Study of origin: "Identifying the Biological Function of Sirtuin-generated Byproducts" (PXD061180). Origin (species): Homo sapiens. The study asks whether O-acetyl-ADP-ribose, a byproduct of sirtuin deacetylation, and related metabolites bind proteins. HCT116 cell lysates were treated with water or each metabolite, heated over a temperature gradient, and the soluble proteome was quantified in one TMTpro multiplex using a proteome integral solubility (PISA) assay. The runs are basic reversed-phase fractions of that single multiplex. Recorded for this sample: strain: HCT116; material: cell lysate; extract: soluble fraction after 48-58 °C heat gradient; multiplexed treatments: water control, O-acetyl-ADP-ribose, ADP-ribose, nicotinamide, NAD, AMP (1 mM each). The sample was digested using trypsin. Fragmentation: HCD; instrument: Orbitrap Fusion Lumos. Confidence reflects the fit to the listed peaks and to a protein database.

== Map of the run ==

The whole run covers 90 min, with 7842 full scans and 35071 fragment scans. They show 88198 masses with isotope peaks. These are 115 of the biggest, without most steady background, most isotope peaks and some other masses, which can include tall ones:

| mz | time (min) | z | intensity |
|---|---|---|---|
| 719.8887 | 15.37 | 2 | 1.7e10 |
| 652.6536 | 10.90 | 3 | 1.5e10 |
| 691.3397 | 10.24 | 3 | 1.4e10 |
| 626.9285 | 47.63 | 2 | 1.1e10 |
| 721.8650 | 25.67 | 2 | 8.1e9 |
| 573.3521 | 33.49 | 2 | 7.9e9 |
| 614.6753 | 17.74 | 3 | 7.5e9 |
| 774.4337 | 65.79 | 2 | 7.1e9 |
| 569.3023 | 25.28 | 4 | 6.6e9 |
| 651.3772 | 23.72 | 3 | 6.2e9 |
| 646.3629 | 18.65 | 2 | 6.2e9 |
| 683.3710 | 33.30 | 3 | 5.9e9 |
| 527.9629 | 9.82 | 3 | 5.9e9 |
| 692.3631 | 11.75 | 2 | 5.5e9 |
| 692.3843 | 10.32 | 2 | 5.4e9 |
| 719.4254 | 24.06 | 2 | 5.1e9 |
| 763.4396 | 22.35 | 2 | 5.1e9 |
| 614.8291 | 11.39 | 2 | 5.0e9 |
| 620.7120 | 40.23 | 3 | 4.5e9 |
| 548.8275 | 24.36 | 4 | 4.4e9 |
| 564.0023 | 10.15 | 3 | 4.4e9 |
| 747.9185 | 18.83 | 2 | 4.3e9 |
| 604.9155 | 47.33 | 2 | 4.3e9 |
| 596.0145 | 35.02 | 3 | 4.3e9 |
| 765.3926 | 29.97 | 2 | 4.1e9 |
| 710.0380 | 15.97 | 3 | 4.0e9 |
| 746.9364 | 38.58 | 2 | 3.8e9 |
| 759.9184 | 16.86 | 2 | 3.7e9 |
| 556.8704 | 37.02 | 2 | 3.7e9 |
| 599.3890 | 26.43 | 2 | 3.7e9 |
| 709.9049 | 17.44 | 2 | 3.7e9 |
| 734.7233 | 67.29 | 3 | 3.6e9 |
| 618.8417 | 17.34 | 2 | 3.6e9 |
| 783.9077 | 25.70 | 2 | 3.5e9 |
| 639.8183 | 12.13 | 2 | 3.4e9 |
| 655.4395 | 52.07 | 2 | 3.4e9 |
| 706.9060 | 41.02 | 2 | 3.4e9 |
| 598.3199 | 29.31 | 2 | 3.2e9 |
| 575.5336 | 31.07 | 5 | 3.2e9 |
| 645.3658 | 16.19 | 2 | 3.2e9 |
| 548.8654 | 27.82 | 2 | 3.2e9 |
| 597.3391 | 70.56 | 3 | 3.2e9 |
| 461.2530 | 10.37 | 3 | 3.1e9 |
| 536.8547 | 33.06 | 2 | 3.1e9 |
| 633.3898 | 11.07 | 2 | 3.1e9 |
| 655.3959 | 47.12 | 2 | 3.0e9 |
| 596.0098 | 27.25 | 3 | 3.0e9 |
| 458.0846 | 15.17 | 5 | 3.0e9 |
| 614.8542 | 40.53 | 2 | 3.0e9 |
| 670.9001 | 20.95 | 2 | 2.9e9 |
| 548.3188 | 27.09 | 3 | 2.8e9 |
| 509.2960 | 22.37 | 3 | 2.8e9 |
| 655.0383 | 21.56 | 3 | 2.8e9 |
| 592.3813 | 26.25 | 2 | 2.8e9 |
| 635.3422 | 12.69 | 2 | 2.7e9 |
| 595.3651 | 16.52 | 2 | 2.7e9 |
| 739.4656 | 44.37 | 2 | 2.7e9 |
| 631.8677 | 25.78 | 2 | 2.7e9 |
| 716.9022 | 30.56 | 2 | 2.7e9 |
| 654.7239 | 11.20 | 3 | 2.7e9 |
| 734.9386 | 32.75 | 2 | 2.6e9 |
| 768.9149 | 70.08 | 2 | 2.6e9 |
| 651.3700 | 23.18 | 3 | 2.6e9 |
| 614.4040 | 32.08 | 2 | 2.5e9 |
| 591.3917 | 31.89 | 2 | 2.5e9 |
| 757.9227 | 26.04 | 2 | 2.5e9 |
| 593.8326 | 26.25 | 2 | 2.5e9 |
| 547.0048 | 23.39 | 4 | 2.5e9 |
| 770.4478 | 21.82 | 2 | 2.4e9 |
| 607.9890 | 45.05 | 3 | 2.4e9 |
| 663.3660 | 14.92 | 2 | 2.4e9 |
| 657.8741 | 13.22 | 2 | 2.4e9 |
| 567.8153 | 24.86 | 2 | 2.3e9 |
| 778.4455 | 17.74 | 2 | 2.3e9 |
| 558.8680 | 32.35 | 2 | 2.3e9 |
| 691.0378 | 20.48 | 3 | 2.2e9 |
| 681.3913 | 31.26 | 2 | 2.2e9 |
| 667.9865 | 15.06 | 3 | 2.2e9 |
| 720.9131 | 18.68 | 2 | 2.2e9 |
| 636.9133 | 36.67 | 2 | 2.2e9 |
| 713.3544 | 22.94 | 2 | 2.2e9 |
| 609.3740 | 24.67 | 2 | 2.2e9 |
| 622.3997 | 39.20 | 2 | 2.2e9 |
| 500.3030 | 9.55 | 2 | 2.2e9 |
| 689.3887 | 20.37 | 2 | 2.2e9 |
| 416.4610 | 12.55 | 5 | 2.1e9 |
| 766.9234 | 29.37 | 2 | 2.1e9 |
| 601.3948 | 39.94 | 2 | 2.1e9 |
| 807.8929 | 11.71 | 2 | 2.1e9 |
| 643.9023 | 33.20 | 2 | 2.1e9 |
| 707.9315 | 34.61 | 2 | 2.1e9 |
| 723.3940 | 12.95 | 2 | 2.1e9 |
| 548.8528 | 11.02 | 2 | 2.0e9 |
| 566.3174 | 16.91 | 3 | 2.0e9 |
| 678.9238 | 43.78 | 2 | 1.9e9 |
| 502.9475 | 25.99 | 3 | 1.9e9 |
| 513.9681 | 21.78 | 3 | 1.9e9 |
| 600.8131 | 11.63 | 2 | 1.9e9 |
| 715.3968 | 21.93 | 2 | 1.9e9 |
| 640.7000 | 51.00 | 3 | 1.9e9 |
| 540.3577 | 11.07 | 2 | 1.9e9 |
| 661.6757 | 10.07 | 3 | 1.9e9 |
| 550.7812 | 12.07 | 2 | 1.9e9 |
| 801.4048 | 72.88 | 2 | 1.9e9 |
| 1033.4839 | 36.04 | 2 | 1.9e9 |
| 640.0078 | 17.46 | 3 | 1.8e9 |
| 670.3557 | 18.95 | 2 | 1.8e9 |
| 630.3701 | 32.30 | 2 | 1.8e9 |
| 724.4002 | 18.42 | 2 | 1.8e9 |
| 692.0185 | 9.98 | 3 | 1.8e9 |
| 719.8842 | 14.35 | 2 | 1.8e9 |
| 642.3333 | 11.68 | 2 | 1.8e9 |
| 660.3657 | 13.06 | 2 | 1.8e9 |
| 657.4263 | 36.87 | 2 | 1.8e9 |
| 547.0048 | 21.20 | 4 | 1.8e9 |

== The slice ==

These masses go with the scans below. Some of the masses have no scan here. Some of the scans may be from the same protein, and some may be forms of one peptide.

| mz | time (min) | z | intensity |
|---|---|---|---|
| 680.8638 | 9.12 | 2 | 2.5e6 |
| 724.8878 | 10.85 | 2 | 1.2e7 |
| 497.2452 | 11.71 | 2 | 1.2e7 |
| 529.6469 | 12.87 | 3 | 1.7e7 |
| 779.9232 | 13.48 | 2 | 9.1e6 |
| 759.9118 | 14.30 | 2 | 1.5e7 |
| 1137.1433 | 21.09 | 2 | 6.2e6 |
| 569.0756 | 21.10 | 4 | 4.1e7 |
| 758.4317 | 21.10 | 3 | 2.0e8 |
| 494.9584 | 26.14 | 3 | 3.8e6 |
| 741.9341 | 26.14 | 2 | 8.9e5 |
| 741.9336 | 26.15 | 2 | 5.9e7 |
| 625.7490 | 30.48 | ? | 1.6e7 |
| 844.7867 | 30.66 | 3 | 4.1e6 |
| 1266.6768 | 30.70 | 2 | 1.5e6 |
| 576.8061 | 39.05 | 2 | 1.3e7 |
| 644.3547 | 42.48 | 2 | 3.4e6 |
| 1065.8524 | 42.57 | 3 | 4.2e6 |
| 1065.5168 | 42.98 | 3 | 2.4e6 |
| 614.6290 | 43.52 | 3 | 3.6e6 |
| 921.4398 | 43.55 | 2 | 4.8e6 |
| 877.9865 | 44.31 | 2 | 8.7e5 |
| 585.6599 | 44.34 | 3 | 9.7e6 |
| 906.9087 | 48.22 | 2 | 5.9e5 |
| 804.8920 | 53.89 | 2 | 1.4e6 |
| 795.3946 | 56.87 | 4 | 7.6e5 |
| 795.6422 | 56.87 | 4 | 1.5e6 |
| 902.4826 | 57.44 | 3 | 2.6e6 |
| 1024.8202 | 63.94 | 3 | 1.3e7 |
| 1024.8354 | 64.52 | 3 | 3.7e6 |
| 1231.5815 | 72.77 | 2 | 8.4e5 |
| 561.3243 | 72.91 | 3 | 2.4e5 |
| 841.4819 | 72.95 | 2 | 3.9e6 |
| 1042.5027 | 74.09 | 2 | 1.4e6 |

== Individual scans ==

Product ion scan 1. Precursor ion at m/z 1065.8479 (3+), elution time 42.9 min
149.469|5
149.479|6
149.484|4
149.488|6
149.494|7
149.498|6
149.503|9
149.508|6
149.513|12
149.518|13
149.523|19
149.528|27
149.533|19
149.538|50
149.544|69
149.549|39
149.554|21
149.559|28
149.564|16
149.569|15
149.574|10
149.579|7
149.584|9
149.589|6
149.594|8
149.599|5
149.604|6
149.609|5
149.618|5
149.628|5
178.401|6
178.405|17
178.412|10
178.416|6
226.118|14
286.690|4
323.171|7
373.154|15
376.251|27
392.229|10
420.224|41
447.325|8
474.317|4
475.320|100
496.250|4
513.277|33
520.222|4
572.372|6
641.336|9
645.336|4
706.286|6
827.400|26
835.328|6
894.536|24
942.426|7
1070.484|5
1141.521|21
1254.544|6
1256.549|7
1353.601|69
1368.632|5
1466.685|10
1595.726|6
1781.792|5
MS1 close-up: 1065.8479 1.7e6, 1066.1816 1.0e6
Peak annotations: 513.277 [y5], 641.336 [y6], 827.400 [y8], 942.426 [y9], 1070.484 [y10], 1141.521 [y11], 1256.549 [y12], 1353.601 [y13], 1466.685 [y14], 1595.726 [y15], 1781.792 [y17], 376.251 [b1], 475.320 [b2], 572.372 [b3], 894.536 [b6], 496.250 [y5-NH3], 447.325 [a2], 323.171 [PPQ internal], 420.224 [PPPQ internal]
ID: (tmtpro)-AVPPPQPQ(deam)M(ox)FGEELPDAQDGEQPGPSR
Estimated confidence: low
Other contenders: (tmtpro)-AVPPPQPQM(ox)FGEELPDAQDGEQPGPSR at M+1 [very low]
Protein: RNA polymerase II subunit A C-terminal domain phosphatase (CTDP1, Q9Y5B0)

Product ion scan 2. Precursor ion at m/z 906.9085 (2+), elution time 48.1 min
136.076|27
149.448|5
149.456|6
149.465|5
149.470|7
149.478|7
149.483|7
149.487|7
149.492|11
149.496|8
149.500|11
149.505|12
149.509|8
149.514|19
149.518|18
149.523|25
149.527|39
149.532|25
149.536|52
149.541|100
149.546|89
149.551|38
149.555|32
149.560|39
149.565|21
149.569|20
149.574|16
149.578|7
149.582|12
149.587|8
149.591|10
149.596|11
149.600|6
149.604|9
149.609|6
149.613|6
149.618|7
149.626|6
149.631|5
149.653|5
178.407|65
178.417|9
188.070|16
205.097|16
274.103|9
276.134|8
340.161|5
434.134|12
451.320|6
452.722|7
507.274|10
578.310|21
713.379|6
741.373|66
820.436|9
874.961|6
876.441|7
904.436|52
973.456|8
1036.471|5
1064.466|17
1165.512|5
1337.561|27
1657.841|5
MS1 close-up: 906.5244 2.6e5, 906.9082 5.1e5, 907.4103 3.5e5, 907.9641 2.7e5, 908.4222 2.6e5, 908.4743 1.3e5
Peak annotations: 205.097 [y1], 276.134 [y2], 507.274 [b2], 578.310 [b3], 741.373 [b4], 904.436 [b5], 1064.466 [b6], 1165.512 [b7], 1337.561 [b9], 713.379 [a4], 876.441 [a5], 1036.471 [a6], 274.103 [TGD internal], 434.134 [C(cam)TGD internal], 136.076 [imm(Y)]
ID: (tmtpro)-SDAYYC(cam)TGDVTAW
Estimated confidence: high
Protein: Poly [ADP-ribose] polymerase 1 (PARP1, P09874)

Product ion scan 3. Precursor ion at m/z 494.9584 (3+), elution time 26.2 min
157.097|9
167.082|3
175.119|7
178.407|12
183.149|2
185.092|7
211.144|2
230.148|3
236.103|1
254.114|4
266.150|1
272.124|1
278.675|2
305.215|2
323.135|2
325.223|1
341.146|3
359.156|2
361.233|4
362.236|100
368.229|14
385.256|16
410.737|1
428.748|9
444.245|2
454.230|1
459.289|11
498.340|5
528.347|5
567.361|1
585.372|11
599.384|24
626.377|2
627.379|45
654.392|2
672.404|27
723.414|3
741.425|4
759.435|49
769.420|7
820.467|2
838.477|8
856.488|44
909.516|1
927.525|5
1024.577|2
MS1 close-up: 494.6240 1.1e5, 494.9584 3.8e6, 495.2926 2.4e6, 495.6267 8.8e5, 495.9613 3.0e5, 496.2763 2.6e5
Peak annotations: 175.119 [y1], 385.256 [y3], 498.340 [y4], 585.372 [y5], 672.404 [y6], 759.435 [y7], 856.488 [y8], 428.748 [y8 2+], 927.525 [y9], 1024.577 [y10], 362.236 [b1], 459.289 [b2], 627.379 [b4], 368.229 [y3-NH3], 567.361 [y5-H2O], 654.392 [y6-H2O], 741.425 [y7-H2O], 838.477 [y8-H2O], 909.516 [y9-H2O], 528.347 [a3], 599.384 [a4], 157.097 [PS-CO internal], 167.082 [PS-H2O internal], 183.149 [LP-CO internal], 185.092 [PS internal], 211.144 [LP internal], 254.114 [PSS-H2O internal], 266.150 [PPA internal], 272.124 [PSS internal], 359.156 [PSSS internal], 305.215 [cleaved tag]
ID: (tmtpro)-GPPAPSSSLPIR
Estimated confidence: high
Protein: RNA polymerase II subunit A C-terminal domain phosphatase (CTDP1, Q9Y5B0)

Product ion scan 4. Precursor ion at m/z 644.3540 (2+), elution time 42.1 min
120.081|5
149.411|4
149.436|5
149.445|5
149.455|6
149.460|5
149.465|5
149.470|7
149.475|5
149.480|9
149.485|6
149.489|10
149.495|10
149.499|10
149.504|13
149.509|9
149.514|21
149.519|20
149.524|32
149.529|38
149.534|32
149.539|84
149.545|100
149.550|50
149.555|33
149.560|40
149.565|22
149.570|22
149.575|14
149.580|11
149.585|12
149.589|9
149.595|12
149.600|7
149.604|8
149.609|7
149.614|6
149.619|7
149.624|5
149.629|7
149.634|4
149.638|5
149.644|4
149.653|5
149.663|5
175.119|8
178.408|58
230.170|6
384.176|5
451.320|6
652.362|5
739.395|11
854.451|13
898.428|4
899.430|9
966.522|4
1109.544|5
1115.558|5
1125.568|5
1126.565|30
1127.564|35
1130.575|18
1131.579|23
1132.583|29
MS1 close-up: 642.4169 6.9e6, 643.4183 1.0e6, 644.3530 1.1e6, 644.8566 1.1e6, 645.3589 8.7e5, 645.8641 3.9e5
Peak annotations: 175.119 [y1], 854.451 [y7], 652.362 [b3], 739.395 [b4], 966.522 [b6], 120.081 [imm(F)]
ID: (tmtpro)-EAFSINFR
Estimated confidence: medium
Protein: Alpha-1-antiproteinase (SERPINA1, P34955, Bos taurus), a common contaminant, if the peptide is right

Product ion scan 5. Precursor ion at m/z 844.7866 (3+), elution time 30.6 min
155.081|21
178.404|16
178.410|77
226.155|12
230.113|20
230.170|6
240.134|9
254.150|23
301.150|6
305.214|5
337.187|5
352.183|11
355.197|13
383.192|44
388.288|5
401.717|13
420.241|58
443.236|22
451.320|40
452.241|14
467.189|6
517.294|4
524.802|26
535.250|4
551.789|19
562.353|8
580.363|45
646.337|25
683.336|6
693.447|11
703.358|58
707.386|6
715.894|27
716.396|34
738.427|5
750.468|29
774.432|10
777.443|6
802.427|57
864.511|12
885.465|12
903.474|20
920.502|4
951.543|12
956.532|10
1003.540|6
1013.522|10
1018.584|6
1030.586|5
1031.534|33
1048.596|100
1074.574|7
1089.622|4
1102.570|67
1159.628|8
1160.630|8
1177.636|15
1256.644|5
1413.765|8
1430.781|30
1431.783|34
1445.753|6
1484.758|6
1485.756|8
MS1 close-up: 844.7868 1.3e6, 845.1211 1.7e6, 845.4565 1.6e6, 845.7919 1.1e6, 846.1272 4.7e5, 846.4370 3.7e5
Peak annotations: 451.320 [y1], 580.363 [y2], 693.447 [y3], 750.468 [y4], 864.511 [y5], 951.543 [y6], 1048.596 [y7], 524.802 [y7 2+], 1177.636 [y8], 1430.781 [y11], 715.894 [y11 2+], 420.241 [b1], 517.294 [b2], 646.337 [b3], 703.358 [b4], 802.427 [b5], 903.474 [b6], 1031.534 [b7], 1102.570 [b8], 1256.644 [b10], 1484.758 [b12], 562.353 [y2-H2O], 1030.586 [y7-H2O], 1159.628 [y8-H2O], 1413.765 [y11-NH3], 707.386 [y11-NH3 2+], 885.465 [b6-H2O], 1013.522 [b7-H2O], 774.432 [a5], 1003.540 [a7], 1074.574 [a8], 155.081 [PG internal], 230.113 [TQ internal], 254.150 [PGV internal], 301.150 [TQA internal], 383.192 [PEGV internal], 305.214 [cleaved tag], 716.396 [y11 2+ iso1], 1160.630 [y8-H2O iso1], 1431.783 [y11 iso1], 1485.756 [b12 iso1]
ID: (tmtpro)-DPEGVTQAPGVEPSNGLEK(tmtpro)
Estimated confidence: high
Protein: RNA polymerase II subunit A C-terminal domain phosphatase (CTDP1, Q9Y5B0)

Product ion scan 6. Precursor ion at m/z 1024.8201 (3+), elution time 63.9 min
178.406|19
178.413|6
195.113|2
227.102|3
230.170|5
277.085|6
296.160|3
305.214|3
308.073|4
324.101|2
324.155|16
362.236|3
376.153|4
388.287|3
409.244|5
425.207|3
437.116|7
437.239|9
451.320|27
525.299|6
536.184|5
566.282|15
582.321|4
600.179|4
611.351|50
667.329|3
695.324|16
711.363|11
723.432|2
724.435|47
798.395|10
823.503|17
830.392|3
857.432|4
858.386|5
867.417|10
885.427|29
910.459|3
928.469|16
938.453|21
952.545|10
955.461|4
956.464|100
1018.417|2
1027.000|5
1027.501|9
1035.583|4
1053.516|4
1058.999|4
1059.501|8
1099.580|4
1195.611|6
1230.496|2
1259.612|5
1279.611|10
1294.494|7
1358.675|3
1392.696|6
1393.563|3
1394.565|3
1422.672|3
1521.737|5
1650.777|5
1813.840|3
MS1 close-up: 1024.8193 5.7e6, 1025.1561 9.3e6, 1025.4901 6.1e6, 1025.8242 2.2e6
Peak annotations: 451.320 [y1], 611.351 [y2], 724.435 [y3], 823.503 [y4], 952.545 [y5], 1099.580 [y6], 1259.612 [y7], 1422.672 [y8], 1058.999 [y14 2+], 362.236 [b1], 525.299 [b2], 582.321 [b3], 711.363 [b4], 798.395 [b5], 885.427 [b6], 956.464 [b7], 1053.516 [b8], 1279.611 [b10], 1392.696 [b11], 1521.737 [b12], 1650.777 [b13], 1813.840 [b14], 1035.583 [y6-CH4SO], 1195.611 [y7-CH4SO], 1358.675 [y8-CH4SO], 1027.000 [y14-CH4SO 2+], 867.417 [b6-H2O], 938.453 [b7-H2O], 857.432 [a6], 928.469 [a7], 195.113 [PP internal], 227.102 [PE internal], 277.085 [M(ox)E internal], 308.073 [C(cam)M(ox) internal], 324.101 [YC(cam) internal], 324.155 [PPE internal], 376.153 [M(ox)EV internal], 437.116 [C(cam)M(ox)E internal], 437.239 [PPEI internal], 536.184 [C(cam)M(ox)EV internal], 566.282 [PPEIE internal], 600.179 [EYC(cam)M(ox) internal], 695.324 [PPEIEE internal], 305.214 [cleaved tag], 1027.501 [y14-CH4SO 2+ iso1], 1059.501 [y14 2+ iso1]
ID: (tmtpro)-GYGESSAPPEIEEYC(cam)M(ox)EVLC(cam)K(tmtpro)
Estimated confidence: high
Protein: Bifunctional epoxide hydrolase 2 (EPHX2, P34913)

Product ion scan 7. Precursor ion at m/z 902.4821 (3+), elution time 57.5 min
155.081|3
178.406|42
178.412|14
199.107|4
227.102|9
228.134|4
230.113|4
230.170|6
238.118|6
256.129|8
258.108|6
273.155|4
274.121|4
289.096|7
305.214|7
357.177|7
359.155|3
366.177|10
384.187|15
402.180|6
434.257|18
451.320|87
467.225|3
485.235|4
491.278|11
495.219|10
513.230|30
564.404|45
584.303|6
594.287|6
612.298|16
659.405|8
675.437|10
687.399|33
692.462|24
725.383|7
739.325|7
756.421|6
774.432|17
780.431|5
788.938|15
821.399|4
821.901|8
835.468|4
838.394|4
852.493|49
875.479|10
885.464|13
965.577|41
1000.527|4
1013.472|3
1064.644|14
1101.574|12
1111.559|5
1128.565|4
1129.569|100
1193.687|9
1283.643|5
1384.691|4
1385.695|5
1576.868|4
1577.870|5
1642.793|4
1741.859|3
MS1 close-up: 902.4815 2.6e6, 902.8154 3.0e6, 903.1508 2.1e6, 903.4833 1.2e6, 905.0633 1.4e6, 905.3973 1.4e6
Peak annotations: 451.320 [y1], 564.404 [y2], 692.462 [y3], 852.493 [y4], 965.577 [y5], 1064.644 [y6], 1193.687 [y7], 1576.868 [y11], 788.938 [y11 2+], 434.257 [b1], 491.278 [b2], 687.399 [b4], 774.432 [b5], 1000.527 [b7], 1129.569 [b8], 1283.643 [b10], 1384.691 [b11], 675.437 [y3-NH3], 835.468 [y4-NH3], 780.431 [y11-NH3 2+], 756.421 [b5-H2O], 885.464 [b6-H2O], 1111.559 [b8-H2O], 659.405 [a4], 1101.574 [a8], 155.081 [GP internal], 199.107 [EP-CO internal], 227.102 [EP internal], 230.113 [TQ internal], 238.118 [PGT-H2O internal], 256.129 [PGT internal], 258.108 [QE internal], 274.121 [LC(cam) internal], 289.096 [C(cam)Q internal], 357.177 [QEV internal], 359.155 [TQE internal], 384.187 [PGTQ internal], 402.180 [LC(cam)Q internal], 513.230 [PGTQE internal], 612.298 [PGTQEV internal], 305.214 [cleaved tag], 1385.695 [b11 iso1], 1577.870 [y11 iso1]
ID: (tmtpro)-EGPVSEPEPGTQEVLC(cam)QLK(tmtpro)
Estimated confidence: high
Protein: Pleckstrin homology domain-containing family M member 2 (PLEKHM2, Q8IWE5)

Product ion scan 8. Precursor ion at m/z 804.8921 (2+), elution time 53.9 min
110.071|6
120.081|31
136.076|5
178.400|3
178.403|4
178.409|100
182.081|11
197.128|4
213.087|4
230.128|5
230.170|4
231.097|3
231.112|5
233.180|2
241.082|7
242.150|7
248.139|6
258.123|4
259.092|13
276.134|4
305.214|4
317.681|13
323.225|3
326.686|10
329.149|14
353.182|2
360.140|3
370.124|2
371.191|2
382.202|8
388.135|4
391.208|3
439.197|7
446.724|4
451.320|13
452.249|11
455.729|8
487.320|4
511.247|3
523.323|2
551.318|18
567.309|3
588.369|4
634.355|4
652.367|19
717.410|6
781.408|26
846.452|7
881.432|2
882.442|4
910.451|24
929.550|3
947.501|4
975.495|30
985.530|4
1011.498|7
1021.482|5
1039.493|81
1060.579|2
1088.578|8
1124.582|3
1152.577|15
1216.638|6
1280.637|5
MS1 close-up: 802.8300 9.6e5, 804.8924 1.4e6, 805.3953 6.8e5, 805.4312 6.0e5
Peak annotations: 182.081 [y1], 329.149 [y2], 452.249 [b1], 551.318 [b2], 652.367 [b3], 781.408 [b4], 910.451 [b5], 1039.493 [b6], 1152.577 [b7], 1280.637 [b8], 439.197 [y3-H2O], 487.320 [b2-CH4SO], 588.369 [b3-CH4SO], 634.355 [b3-H2O], 717.410 [b4-CH4SO], 846.452 [b5-CH4SO], 975.495 [b6-CH4SO], 1021.482 [b6-H2O], 1088.578 [b7-CH4SO], 1216.638 [b8-CH4SO], 523.323 [a2], 1011.498 [a6], 1124.582 [a7], 213.087 [TE-H2O internal], 231.097 [TE internal], 241.082 [EE-H2O internal], 242.150 [IQ internal], 248.139 [QF-CO internal], 259.092 [EE internal], 276.134 [QF internal], 353.182 [EIQ-H2O internal], 360.140 [TEE internal], 370.124 [EEE-H2O internal], 371.191 [EIQ internal], 388.135 [EEE internal], 120.081 [imm(F)], 136.076 [imm(Y)], 305.214 [cleaved tag]
ID: (tmtpro)-M(ox)VTEEEIQFY
Estimated confidence: high
Protein: Bifunctional epoxide hydrolase 2 (EPHX2, P34913)

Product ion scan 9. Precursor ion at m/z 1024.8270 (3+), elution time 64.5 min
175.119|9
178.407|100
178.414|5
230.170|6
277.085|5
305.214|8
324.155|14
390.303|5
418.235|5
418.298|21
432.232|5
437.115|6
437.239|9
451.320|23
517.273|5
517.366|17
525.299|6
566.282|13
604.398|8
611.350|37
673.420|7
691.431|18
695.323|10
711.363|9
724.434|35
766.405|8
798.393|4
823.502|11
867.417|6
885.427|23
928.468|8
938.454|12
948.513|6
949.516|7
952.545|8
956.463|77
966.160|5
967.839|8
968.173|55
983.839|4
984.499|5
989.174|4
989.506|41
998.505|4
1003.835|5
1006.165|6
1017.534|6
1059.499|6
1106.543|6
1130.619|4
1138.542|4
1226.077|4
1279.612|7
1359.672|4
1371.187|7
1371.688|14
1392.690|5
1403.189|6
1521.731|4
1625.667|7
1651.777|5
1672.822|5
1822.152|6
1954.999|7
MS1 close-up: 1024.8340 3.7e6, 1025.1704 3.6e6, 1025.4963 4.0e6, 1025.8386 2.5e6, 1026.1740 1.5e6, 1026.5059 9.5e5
Same precursor as scan 6. Shared peaks include scan 6's b10, b11, b12, y1, y2, y3, y4 and y5.
Peak annotations: 451.320 [y1], 611.350 [y2], 724.434 [y3], 823.502 [y4], 952.545 [y5], 525.299 [b2], 711.363 [b4], 798.393 [b5], 885.427 [b6], 956.463 [b7], 1279.612 [b10], 1392.690 [b11], 1521.731 [b12], 867.417 [b6-H2O], 938.454 [b7-H2O], 928.468 [a7], 324.155 [PPE internal], 437.115 [C(cam)M(ox)E internal], 437.239 [PPEI internal], 566.282 [PPEIE internal], 695.323 [PPEIEE internal], 305.214 [cleaved tag]
ID: (tmtpro)-GYGESSAPPEIEEYC(cam)M(ox)EVLC(cam)K(tmtpro)
Estimated confidence: fairly high
Protein: Bifunctional epoxide hydrolase 2 (EPHX2, P34913)

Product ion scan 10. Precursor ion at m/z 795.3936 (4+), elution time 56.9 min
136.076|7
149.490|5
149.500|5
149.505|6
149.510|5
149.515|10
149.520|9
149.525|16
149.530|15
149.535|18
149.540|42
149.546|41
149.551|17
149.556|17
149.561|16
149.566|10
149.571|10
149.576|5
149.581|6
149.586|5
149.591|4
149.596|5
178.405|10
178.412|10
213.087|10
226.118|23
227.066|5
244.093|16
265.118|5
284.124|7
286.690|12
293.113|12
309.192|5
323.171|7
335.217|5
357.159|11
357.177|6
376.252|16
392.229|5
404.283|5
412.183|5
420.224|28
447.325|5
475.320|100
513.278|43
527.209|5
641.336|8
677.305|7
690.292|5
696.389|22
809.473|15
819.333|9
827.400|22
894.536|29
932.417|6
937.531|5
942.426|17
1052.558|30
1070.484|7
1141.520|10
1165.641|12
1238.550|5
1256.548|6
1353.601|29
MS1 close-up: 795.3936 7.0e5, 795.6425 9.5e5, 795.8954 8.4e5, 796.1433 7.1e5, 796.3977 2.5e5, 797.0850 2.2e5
Peak annotations: 513.278 [y5], 641.336 [y6], 827.400 [y8], 942.426 [y9], 1070.484 [y10], 1141.520 [y11], 1256.548 [y12], 1353.601 [y13], 677.305 [y13 2+], 376.252 [b1], 475.320 [b2], 894.536 [b6], 1238.550 [y12-H2O], 447.325 [a2], 284.124 [PDA internal], 323.171 [PPQ internal], 357.159 [PQM internal], 412.183 [PDAQ internal], 420.224 [PPPQ internal], 527.209 [PDAQD internal], 690.292 [PQMFGE internal]
ID: (tmtpro)-AVPPPQPQMFGEELPDAQDGEQPGPSR
Estimated confidence: fairly high
Protein: RNA polymerase II subunit A C-terminal domain phosphatase (CTDP1, Q9Y5B0)

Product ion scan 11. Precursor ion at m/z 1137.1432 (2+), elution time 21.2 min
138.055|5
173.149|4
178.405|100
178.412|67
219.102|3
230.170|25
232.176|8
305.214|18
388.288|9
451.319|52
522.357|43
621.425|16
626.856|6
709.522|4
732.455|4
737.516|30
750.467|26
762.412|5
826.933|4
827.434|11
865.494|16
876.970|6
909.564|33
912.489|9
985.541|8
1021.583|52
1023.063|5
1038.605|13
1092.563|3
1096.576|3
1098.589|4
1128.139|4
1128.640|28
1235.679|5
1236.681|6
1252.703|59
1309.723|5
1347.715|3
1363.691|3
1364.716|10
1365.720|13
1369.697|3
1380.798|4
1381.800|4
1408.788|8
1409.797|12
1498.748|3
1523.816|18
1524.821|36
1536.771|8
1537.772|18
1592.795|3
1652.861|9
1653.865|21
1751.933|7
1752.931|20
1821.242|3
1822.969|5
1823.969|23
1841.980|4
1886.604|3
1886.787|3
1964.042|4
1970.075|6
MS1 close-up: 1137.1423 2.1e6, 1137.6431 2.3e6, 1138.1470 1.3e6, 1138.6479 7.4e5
Peak annotations: 451.319 [y1], 522.357 [y2], 621.425 [y3], 750.467 [y4], 865.494 [y5], 1021.583 [y7], 1235.679 [y9], 1364.716 [y10], 1536.771 [y12], 737.516 [b1], 909.564 [b3], 1038.605 [b4], 1252.703 [b6], 626.856 [b6 2+], 1309.723 [b7], 1408.788 [b8], 1523.816 [b9], 762.412 [b9 2+], 1652.861 [b10], 826.933 [b10 2+], 1751.933 [b11], 1822.969 [b12], 732.455 [y4-H2O], 709.522 [a1], 1380.798 [a8], 1128.139 [precursor-H2O 2+], 305.214 [cleaved tag], 1236.681 [y9 iso1], 1365.720 [y10 iso1], 1381.800 [a8 iso1], 1409.797 [b8 iso1]
ID: (tmtpro)-K(tmtpro)GDEVDGVDEVAK(tmtpro)
Estimated confidence: high
Protein: Poly [ADP-ribose] polymerase 1 (PARP1, P09874)

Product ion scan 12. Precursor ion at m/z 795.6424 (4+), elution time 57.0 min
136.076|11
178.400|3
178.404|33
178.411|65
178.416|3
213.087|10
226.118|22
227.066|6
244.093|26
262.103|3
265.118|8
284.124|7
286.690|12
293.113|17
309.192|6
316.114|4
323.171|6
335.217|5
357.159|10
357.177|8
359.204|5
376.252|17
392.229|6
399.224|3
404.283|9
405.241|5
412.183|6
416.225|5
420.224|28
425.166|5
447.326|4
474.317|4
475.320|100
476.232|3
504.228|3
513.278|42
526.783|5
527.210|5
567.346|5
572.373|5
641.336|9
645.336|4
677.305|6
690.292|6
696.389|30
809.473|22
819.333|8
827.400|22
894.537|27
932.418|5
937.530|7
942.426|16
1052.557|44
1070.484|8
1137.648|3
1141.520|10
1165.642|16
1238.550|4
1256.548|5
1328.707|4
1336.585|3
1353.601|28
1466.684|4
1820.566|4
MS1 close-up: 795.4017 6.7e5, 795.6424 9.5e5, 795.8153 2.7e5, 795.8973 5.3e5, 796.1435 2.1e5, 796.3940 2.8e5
Peak annotations: 359.204 [y3], 416.225 [y4], 513.278 [y5], 641.336 [y6], 827.400 [y8], 942.426 [y9], 1070.484 [y10], 1141.520 [y11], 1256.548 [y12], 1353.601 [y13], 677.305 [y13 2+], 1466.684 [y14], 376.252 [b1], 475.320 [b2], 572.373 [b3], 894.537 [b6], 1336.585 [y13-NH3], 447.326 [a2], 284.124 [PDA internal], 316.114 [GEE internal], 323.171 [PPQ internal], 357.159 [PQM internal], 412.183 [PDAQ internal], 420.224 [PPPQ internal], 504.228 [PQMF internal], 527.210 [PDAQD internal], 645.336 [PPPQPQ internal], 690.292 [PQMFGE internal]
ID: (tmtpro)-AVPPPQPQMFGEELPDAQDGEQPGPSR at M+1
Estimated confidence: high
Protein: RNA polymerase II subunit A C-terminal domain phosphatase (CTDP1, Q9Y5B0)

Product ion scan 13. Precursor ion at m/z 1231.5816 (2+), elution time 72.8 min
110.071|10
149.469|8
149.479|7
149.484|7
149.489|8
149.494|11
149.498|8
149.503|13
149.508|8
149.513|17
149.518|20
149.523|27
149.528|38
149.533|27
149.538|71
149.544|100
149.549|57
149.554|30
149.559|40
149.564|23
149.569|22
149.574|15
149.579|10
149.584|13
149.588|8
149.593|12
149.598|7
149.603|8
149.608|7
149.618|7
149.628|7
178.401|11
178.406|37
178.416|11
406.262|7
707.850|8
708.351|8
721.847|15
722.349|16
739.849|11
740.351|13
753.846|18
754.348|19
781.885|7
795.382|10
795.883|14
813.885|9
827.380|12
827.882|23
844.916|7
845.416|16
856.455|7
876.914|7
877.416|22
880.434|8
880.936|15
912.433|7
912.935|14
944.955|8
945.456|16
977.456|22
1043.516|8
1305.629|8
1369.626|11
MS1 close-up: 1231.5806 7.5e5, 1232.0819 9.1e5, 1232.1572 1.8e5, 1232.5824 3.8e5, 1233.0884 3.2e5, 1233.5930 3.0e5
Peak annotations: 406.262 [b1], 856.455 [b5], 1369.626 [b10], 753.846 [b11 2+], 827.380 [b12 2+], 876.914 [b13 2+], 912.433 [b14 2+], 1305.629 [b10-CH4SO], 110.071 [imm(H)], 754.348 [b11 2+ iso1], 827.882 [b12 2+ iso1], 912.935 [b14 2+ iso1]
ID: (tmtpro)-TM(ox)VGFGPEDDHFVAELTYN
Estimated confidence: low
Protein: Glyoxalase domain-containing protein 4 (GLOD4, Q9HC38), if the peptide is right

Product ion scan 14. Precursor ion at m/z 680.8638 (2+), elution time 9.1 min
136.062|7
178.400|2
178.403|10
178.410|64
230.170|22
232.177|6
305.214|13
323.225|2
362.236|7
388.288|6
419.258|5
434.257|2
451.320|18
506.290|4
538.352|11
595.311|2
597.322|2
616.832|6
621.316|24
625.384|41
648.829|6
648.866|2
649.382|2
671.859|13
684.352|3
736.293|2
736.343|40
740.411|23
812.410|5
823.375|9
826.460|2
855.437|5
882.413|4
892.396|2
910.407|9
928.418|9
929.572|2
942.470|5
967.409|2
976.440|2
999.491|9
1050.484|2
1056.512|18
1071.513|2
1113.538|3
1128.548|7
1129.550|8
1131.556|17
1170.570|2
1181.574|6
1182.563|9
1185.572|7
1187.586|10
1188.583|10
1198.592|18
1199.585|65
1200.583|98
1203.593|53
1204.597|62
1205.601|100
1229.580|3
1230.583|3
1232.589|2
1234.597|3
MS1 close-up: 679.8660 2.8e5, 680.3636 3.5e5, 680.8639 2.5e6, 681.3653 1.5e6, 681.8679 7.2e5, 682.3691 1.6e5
Peak annotations: 451.320 [y1], 538.352 [y2], 625.384 [y3], 740.411 [y4], 855.437 [y5], 942.470 [y6], 999.491 [y7], 362.236 [b1], 419.258 [b2], 506.290 [b3], 621.316 [b4], 736.343 [b5], 823.375 [b6], 910.407 [b7], 892.396 [b7-H2O], 882.413 [a7], 671.859 [precursor-H2O 2+], 305.214 [cleaved tag]
ID: (tmtpro)-GGSDDSSK(tmtpro)
Estimated confidence: high
Protein: Poly [ADP-ribose] polymerase 1 (PARP1, P09874)

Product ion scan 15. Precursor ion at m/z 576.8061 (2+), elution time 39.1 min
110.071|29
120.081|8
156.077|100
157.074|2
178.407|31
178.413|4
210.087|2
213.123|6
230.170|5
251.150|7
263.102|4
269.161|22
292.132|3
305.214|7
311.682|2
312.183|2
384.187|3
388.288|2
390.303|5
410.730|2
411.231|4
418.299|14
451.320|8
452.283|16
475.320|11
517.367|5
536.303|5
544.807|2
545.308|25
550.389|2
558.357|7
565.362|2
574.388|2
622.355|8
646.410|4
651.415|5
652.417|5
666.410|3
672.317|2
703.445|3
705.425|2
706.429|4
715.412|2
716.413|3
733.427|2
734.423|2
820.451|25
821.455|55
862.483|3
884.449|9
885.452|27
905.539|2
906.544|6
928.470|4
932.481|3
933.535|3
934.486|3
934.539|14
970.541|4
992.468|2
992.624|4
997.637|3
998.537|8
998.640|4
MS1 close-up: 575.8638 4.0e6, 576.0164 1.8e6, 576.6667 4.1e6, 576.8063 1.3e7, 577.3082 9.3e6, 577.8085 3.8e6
Peak annotations: 156.077 [y1], 269.161 [y2], 384.187 [y3], 418.299 [b1], 475.320 [b2], 622.355 [b3], 884.449 [b5], 251.150 [y2-H2O], 558.357 [b3-CH4SO], 705.425 [b4-CH4SO], 820.451 [b5-CH4SO], 933.535 [b6-CH4SO], 390.303 [a1], 544.807 [precursor-CH4SO 2+], 110.071 [imm(H)], 120.081 [imm(F)], 305.214 [cleaved tag]
ID: (tmtpro)-LGM(ox)FDLH
Estimated confidence: high
Protein: Alpha-1-antiproteinase (SERPINA1, P34955, Bos taurus), a common contaminant

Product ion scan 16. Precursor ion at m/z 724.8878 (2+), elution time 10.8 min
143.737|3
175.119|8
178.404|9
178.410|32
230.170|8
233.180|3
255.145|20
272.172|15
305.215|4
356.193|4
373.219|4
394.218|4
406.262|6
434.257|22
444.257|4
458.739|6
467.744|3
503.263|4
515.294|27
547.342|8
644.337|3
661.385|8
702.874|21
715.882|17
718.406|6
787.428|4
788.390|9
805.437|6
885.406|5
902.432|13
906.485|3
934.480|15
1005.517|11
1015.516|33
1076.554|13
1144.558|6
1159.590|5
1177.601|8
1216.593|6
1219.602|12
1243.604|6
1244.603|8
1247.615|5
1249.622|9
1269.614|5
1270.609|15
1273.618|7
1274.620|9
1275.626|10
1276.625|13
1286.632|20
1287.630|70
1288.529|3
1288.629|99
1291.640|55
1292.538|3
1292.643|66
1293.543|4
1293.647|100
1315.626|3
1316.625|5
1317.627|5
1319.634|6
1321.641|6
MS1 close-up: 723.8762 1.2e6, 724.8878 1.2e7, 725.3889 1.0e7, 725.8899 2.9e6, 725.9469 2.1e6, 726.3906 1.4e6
Peak annotations: 175.119 [y1], 272.172 [y2], 373.219 [y3], 444.257 [y4], 515.294 [y5], 644.337 [y6], 788.390 [y8], 902.432 [y9], 1015.516 [y10], 434.257 [b1], 547.342 [b2], 661.385 [b3], 718.406 [b4], 805.437 [b5], 934.480 [b6], 1005.517 [b7], 1076.554 [b8], 1177.601 [b9], 255.145 [y2-NH3], 356.193 [y3-NH3], 885.406 [y9-NH3], 787.428 [b5-H2O], 1159.590 [b9-H2O], 406.262 [a1], 906.485 [a6], 715.882 [precursor-H2O 2+], 305.215 [cleaved tag]
ID: (tmtpro)-ELNGSEAATPR
Estimated confidence: high
Protein: RNA polymerase II subunit A C-terminal domain phosphatase (CTDP1, Q9Y5B0)

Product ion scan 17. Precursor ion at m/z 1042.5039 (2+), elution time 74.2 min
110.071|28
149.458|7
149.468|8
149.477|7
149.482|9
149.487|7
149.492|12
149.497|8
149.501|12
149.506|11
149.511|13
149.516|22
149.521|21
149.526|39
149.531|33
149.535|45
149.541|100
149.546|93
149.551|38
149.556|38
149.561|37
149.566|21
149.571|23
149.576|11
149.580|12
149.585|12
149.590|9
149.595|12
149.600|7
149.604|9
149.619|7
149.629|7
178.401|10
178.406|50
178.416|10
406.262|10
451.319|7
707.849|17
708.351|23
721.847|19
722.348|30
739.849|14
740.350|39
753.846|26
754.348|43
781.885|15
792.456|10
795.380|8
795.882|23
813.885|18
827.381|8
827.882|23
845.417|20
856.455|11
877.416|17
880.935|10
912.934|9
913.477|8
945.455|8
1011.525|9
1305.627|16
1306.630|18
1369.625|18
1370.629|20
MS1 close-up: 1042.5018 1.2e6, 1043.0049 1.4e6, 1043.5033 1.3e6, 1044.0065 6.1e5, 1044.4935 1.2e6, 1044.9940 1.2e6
Peak annotations: 406.262 [b1], 856.455 [b5], 913.477 [b6], 1369.625 [b10], 753.846 [b11 2+], 827.381 [b12 2+], 792.456 [b5-CH4SO], 1305.627 [b10-CH4SO], 110.071 [imm(H)], 754.348 [b11 2+ iso1], 1306.630 [b10-CH4SO iso1], 1370.629 [b10 iso1]
ID: (tmtpro)-TM(ox)VGFGPEDDHFVAEL
Estimated confidence: very low
Protein: Glyoxalase domain-containing protein 4 (GLOD4, Q9HC38), if the peptide is right

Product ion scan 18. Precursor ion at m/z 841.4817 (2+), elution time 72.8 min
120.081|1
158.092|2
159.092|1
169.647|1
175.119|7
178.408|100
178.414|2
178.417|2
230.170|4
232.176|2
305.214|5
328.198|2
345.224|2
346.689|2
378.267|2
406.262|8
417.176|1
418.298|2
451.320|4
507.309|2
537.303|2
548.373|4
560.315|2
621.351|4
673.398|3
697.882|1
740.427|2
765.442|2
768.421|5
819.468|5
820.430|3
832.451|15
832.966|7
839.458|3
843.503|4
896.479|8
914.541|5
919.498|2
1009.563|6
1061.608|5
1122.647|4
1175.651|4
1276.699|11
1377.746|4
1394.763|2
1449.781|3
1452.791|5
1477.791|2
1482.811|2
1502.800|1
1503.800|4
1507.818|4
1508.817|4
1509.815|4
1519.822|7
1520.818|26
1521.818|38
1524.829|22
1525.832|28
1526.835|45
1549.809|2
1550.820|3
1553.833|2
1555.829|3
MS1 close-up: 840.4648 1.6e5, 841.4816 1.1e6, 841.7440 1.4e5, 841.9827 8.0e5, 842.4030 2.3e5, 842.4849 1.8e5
Peak annotations: 175.119 [y1], 345.224 [y3], 560.315 [y5], 673.398 [y6], 843.503 [y8], 914.541 [y9], 1061.608 [y10], 1175.651 [y11], 1276.699 [y12], 406.262 [b1], 507.309 [b2], 621.351 [b3], 768.421 [b4], 839.458 [b5], 896.479 [b6], 1009.563 [b7], 1122.647 [b8], 1394.763 [b11], 158.092 [y1-NH3], 328.198 [y3-NH3], 378.267 [a1], 740.427 [a4], 832.966 [precursor-NH3 2+], 120.081 [imm(F)], 305.214 [cleaved tag]
ID: (tmtpro)-TTNFAGILSQGLR
Estimated confidence: high
Protein: Poly [ADP-ribose] polymerase 1 (PARP1, P09874)

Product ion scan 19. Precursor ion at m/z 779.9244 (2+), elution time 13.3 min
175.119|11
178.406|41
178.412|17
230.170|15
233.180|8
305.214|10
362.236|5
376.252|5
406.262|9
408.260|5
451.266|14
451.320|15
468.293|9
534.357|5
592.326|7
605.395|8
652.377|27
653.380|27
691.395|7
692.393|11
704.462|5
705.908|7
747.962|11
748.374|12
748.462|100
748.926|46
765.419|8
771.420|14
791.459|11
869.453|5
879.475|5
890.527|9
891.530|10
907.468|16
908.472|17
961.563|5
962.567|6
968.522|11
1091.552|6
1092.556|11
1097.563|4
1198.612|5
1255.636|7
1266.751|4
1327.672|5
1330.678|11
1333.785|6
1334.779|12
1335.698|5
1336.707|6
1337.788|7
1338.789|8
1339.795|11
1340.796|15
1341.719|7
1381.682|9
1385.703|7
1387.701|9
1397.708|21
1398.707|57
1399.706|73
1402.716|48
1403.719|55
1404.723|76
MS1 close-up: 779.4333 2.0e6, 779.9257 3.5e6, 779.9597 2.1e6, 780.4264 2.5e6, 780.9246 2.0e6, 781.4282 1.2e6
Peak annotations: 175.119 [y1], 468.293 [y4], 652.377 [y6], 362.236 [b1], 592.326 [b3], 691.395 [b4], 907.468 [b6], 1091.552 [b8], 451.266 [y4-NH3], 879.475 [a6], 305.214 [cleaved tag], 908.472 [b6 iso1]
ID: (tmtpro)-GTEVSEPSPPVR
Estimated confidence: fairly high
Protein: RNA polymerase II subunit A C-terminal domain phosphatase (CTDP1, Q9Y5B0)

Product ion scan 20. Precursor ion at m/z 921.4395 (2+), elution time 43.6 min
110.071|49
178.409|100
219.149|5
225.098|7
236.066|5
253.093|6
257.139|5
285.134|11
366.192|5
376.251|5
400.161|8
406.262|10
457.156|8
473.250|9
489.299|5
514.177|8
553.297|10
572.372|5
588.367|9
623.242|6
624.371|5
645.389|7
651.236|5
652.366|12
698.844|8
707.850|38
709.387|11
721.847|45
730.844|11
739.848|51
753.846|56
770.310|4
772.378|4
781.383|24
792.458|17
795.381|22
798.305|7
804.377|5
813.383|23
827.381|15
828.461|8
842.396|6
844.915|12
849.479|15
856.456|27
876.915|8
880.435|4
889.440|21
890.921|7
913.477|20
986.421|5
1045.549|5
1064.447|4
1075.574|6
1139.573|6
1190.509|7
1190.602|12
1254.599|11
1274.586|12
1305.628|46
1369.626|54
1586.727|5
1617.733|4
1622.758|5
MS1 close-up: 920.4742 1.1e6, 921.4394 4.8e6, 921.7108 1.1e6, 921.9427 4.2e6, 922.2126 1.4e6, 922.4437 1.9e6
Peak annotations: 473.250 [y4], 986.421 [y9], 1190.509 [y11], 406.262 [b1], 553.297 [b2], 652.366 [b3], 709.387 [b4], 856.456 [b5], 913.477 [b6], 1139.573 [b8], 1254.599 [b9], 1369.626 [b10], 753.846 [b11 2+], 827.381 [b12 2+], 876.915 [b13 2+], 489.299 [b2-CH4SO], 588.367 [b3-CH4SO], 645.389 [b4-CH4SO], 792.458 [b5-CH4SO], 849.479 [b6-CH4SO], 1075.574 [b8-CH4SO], 1190.602 [b9-CH4SO], 1305.628 [b10-CH4SO], 624.371 [a3], 828.461 [a5], 889.440 [precursor-CH4SO 2+], 400.161 [DHF internal], 457.156 [PEDD internal], 110.071 [imm(H)]
ID: (tmtpro)-TM(ox)VGFGPEDDHFVA
Estimated confidence: high
Protein: Glyoxalase domain-containing protein 4 (GLOD4, Q9HC38)

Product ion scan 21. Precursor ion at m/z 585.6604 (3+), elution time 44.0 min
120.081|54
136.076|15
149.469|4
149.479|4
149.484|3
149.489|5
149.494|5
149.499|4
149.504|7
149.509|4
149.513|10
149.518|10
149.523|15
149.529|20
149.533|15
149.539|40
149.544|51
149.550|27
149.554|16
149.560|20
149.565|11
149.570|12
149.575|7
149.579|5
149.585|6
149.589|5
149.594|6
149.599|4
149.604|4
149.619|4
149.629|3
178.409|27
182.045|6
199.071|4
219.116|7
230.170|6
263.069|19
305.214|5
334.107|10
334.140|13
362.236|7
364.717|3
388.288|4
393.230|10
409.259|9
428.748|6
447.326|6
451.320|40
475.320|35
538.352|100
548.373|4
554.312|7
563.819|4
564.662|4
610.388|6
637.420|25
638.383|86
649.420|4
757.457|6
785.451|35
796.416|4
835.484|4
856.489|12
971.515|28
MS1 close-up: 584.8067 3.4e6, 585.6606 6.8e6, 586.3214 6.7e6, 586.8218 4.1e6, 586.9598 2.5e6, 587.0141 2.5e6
Peak annotations: 451.320 [y1], 538.352 [y2], 637.420 [y3], 362.236 [b1], 475.320 [b2], 638.383 [b3], 785.451 [b4], 856.489 [b5], 971.515 [b6], 835.484 [y5-CH4SO], 447.326 [a2], 610.388 [a3], 757.457 [a4], 263.069 [DM(ox) internal], 334.107 [ADM(ox) internal], 334.140 [FAD internal], 120.081 [imm(F)], 136.076 [imm(Y)], 305.214 [cleaved tag]
ID: (tmtpro)-GIYFADM(ox)VSK(tmtpro)
Estimated confidence: high
Protein: Poly [ADP-ribose] polymerase 1 (PARP1, P09874)

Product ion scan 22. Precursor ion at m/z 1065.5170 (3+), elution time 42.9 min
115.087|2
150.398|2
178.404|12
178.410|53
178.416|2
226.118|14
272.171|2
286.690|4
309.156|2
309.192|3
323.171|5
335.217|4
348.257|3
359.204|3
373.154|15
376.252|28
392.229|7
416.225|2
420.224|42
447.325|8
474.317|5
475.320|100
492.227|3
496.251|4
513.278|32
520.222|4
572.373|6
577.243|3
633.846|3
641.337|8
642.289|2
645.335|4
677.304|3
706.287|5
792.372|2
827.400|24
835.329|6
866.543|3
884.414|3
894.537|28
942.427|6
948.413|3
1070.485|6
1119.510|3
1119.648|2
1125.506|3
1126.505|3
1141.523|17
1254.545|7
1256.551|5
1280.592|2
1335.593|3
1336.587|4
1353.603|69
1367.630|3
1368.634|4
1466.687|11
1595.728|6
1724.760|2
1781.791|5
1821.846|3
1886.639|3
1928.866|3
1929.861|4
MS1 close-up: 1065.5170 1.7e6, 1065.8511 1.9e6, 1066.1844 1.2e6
Relative to scan 10, this peptide measures about 15.98 Da heavier. Shared peaks include scan 10's y6, y8, y9, y10, y11, y12, y13 and y13 2+.
Peak annotations: 359.204 [y3], 416.225 [y4], 513.278 [y5], 641.337 [y6], 827.400 [y8], 942.427 [y9], 1070.485 [y10], 1141.523 [y11], 1256.551 [y12], 1353.603 [y13], 677.304 [y13 2+], 1466.687 [y14], 1595.728 [y15], 1724.760 [y16], 1781.791 [y17], 1928.866 [y18], 376.252 [b1], 475.320 [b2], 572.373 [b3], 894.537 [b6], 1119.648 [b8], 496.251 [y5-NH3], 1335.593 [y13-H2O], 1336.587 [y13-NH3], 348.257 [a1], 447.325 [a2], 866.543 [a6], 226.118 [PQ internal], 323.171 [PPQ internal], 373.154 [PQM(ox) internal], 420.224 [PPPQ internal], 520.222 [PQM(ox)F internal], 577.243 [PQM(ox)FG internal], 645.335 [PPPQPQ internal], 706.287 [PQM(ox)FGE internal], 1929.861 [y18 iso1]
ID: (tmtpro)-AVPPPQPQM(ox)FGEELPDAQDGEQPGPSR
Estimated confidence: high
Protein: RNA polymerase II subunit A C-terminal domain phosphatase (CTDP1, Q9Y5B0)

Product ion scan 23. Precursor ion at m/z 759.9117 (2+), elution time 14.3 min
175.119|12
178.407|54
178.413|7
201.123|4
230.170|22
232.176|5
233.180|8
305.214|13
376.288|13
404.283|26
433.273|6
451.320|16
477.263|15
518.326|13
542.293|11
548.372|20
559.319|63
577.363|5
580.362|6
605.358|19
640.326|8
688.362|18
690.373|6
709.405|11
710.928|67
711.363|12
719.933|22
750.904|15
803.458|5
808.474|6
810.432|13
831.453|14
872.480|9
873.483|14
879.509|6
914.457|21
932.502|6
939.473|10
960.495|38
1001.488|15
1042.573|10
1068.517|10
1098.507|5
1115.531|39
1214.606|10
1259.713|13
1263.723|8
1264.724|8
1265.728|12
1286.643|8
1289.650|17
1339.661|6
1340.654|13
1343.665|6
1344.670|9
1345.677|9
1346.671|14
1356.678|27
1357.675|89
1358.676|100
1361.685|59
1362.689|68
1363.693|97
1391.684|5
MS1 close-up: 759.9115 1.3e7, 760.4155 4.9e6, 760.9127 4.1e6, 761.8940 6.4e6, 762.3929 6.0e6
Peak annotations: 175.119 [y1], 559.319 [y5], 688.362 [y6], 914.457 [y8], 1001.488 [y9], 1115.531 [y10], 404.283 [b1], 518.326 [b2], 605.358 [b3], 831.453 [b5], 960.495 [b6], 542.293 [y5-NH3], 1098.507 [y10-NH3], 376.288 [a1], 577.363 [a3], 803.458 [a5], 932.502 [a6], 750.904 [precursor-H2O 2+], 305.214 [cleaved tag]
ID: (tmtpro)-VNSPEEPSLSR
Estimated confidence: high
Protein: Bifunctional epoxide hydrolase 2 (EPHX2, P34913)

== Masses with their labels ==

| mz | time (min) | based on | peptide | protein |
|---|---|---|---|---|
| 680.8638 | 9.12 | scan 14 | (tmtpro)-GGSDDSSK(tmtpro) | PARP1 |
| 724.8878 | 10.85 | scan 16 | (tmtpro)-ELNGSEAATPR | CTDP1 |
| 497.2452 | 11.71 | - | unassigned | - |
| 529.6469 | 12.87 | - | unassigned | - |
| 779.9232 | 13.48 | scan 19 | (tmtpro)-GTEVSEPSPPVR | CTDP1 |
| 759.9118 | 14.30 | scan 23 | (tmtpro)-VNSPEEPSLSR | EPHX2 |
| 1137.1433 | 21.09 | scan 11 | (tmtpro)-K(tmtpro)GDEVDGVDEVAK(tmtpro) | PARP1 |
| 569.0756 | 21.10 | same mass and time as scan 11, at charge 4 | (tmtpro)-K(tmtpro)GDEVDGVDEVAK(tmtpro) | PARP1 |
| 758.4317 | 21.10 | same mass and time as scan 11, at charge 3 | (tmtpro)-K(tmtpro)GDEVDGVDEVAK(tmtpro) | PARP1 |
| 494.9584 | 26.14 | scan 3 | (tmtpro)-GPPAPSSSLPIR | CTDP1 |
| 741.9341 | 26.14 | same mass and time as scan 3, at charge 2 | (tmtpro)-GPPAPSSSLPIR | CTDP1 |
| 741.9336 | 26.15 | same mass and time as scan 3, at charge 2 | (tmtpro)-GPPAPSSSLPIR | CTDP1 |
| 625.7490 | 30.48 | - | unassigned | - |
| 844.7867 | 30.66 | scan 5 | (tmtpro)-DPEGVTQAPGVEPSNGLEK(tmtpro) | CTDP1 |
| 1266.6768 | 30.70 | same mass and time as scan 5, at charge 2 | (tmtpro)-DPEGVTQAPGVEPSNGLEK(tmtpro) | CTDP1 |
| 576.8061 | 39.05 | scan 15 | (tmtpro)-LGM(ox)FDLH | SERPINA1 of Bos taurus, a contaminant |
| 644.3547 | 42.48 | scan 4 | (tmtpro)-EAFSINFR (uncertain) | SERPINA1 of Bos taurus, a contaminant, if the peptide is right |
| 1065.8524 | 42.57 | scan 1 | (tmtpro)-AVPPPQPQ(deam)M(ox)FGEELPDAQDGEQPGPSR (uncertain) | CTDP1 |
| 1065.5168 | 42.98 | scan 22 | (tmtpro)-AVPPPQPQM(ox)FGEELPDAQDGEQPGPSR | CTDP1 |
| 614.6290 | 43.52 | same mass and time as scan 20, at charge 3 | (tmtpro)-TM(ox)VGFGPEDDHFVA | GLOD4 |
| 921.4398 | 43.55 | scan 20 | (tmtpro)-TM(ox)VGFGPEDDHFVA | GLOD4 |
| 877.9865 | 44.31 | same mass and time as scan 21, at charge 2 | (tmtpro)-GIYFADM(ox)VSK(tmtpro) | PARP1 |
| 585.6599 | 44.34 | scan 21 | (tmtpro)-GIYFADM(ox)VSK(tmtpro) | PARP1 |
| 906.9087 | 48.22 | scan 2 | (tmtpro)-SDAYYC(cam)TGDVTAW | PARP1 |
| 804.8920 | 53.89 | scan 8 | (tmtpro)-M(ox)VTEEEIQFY | EPHX2 |
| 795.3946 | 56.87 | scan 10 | (tmtpro)-AVPPPQPQMFGEELPDAQDGEQPGPSR | CTDP1 |
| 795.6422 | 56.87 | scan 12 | (tmtpro)-AVPPPQPQMFGEELPDAQDGEQPGPSR at M+1 | CTDP1 |
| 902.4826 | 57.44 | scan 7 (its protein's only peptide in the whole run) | (tmtpro)-EGPVSEPEPGTQEVLC(cam)QLK(tmtpro) | PLEKHM2 (rests on one peptide) |
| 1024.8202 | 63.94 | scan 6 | (tmtpro)-GYGESSAPPEIEEYC(cam)M(ox)EVLC(cam)K(tmtpro) | EPHX2 |
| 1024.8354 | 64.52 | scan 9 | (tmtpro)-GYGESSAPPEIEEYC(cam)M(ox)EVLC(cam)K(tmtpro) | EPHX2 |
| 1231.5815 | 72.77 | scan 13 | (tmtpro)-TM(ox)VGFGPEDDHFVAELTYN (uncertain) | GLOD4, if the peptide is right |
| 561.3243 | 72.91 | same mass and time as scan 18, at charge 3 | (tmtpro)-TTNFAGILSQGLR | PARP1 |
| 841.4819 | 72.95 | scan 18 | (tmtpro)-TTNFAGILSQGLR | PARP1 |
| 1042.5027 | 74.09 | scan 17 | (tmtpro)-TM(ox)VGFGPEDDHFVAEL (only a guess) | GLOD4, if the peptide is right |

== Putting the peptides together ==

- Scans 1, 3, 5, 10, 12, 16, 19 and 22: 5 peptides of RNA polymerase II subunit A C-terminal domain phosphatase (CTDP1, Q9Y5B0). These scans cover residues 349-379, 383-393, 788-799 and 807-833 of its 961 residues.
- Scans 2, 11, 14, 18 and 21: 5 peptides of Poly [ADP-ribose] polymerase 1 (PARP1, P09874). These scans cover residues 209-221, 306-318, 780-787, 866-878 and 894-903 of its 1014 residues.
- Scans 6, 8, 9 and 23: 3 peptides of Bifunctional epoxide hydrolase 2 (EPHX2, P34913). These scans cover residues 295-315 and 430-450 of its 555 residues.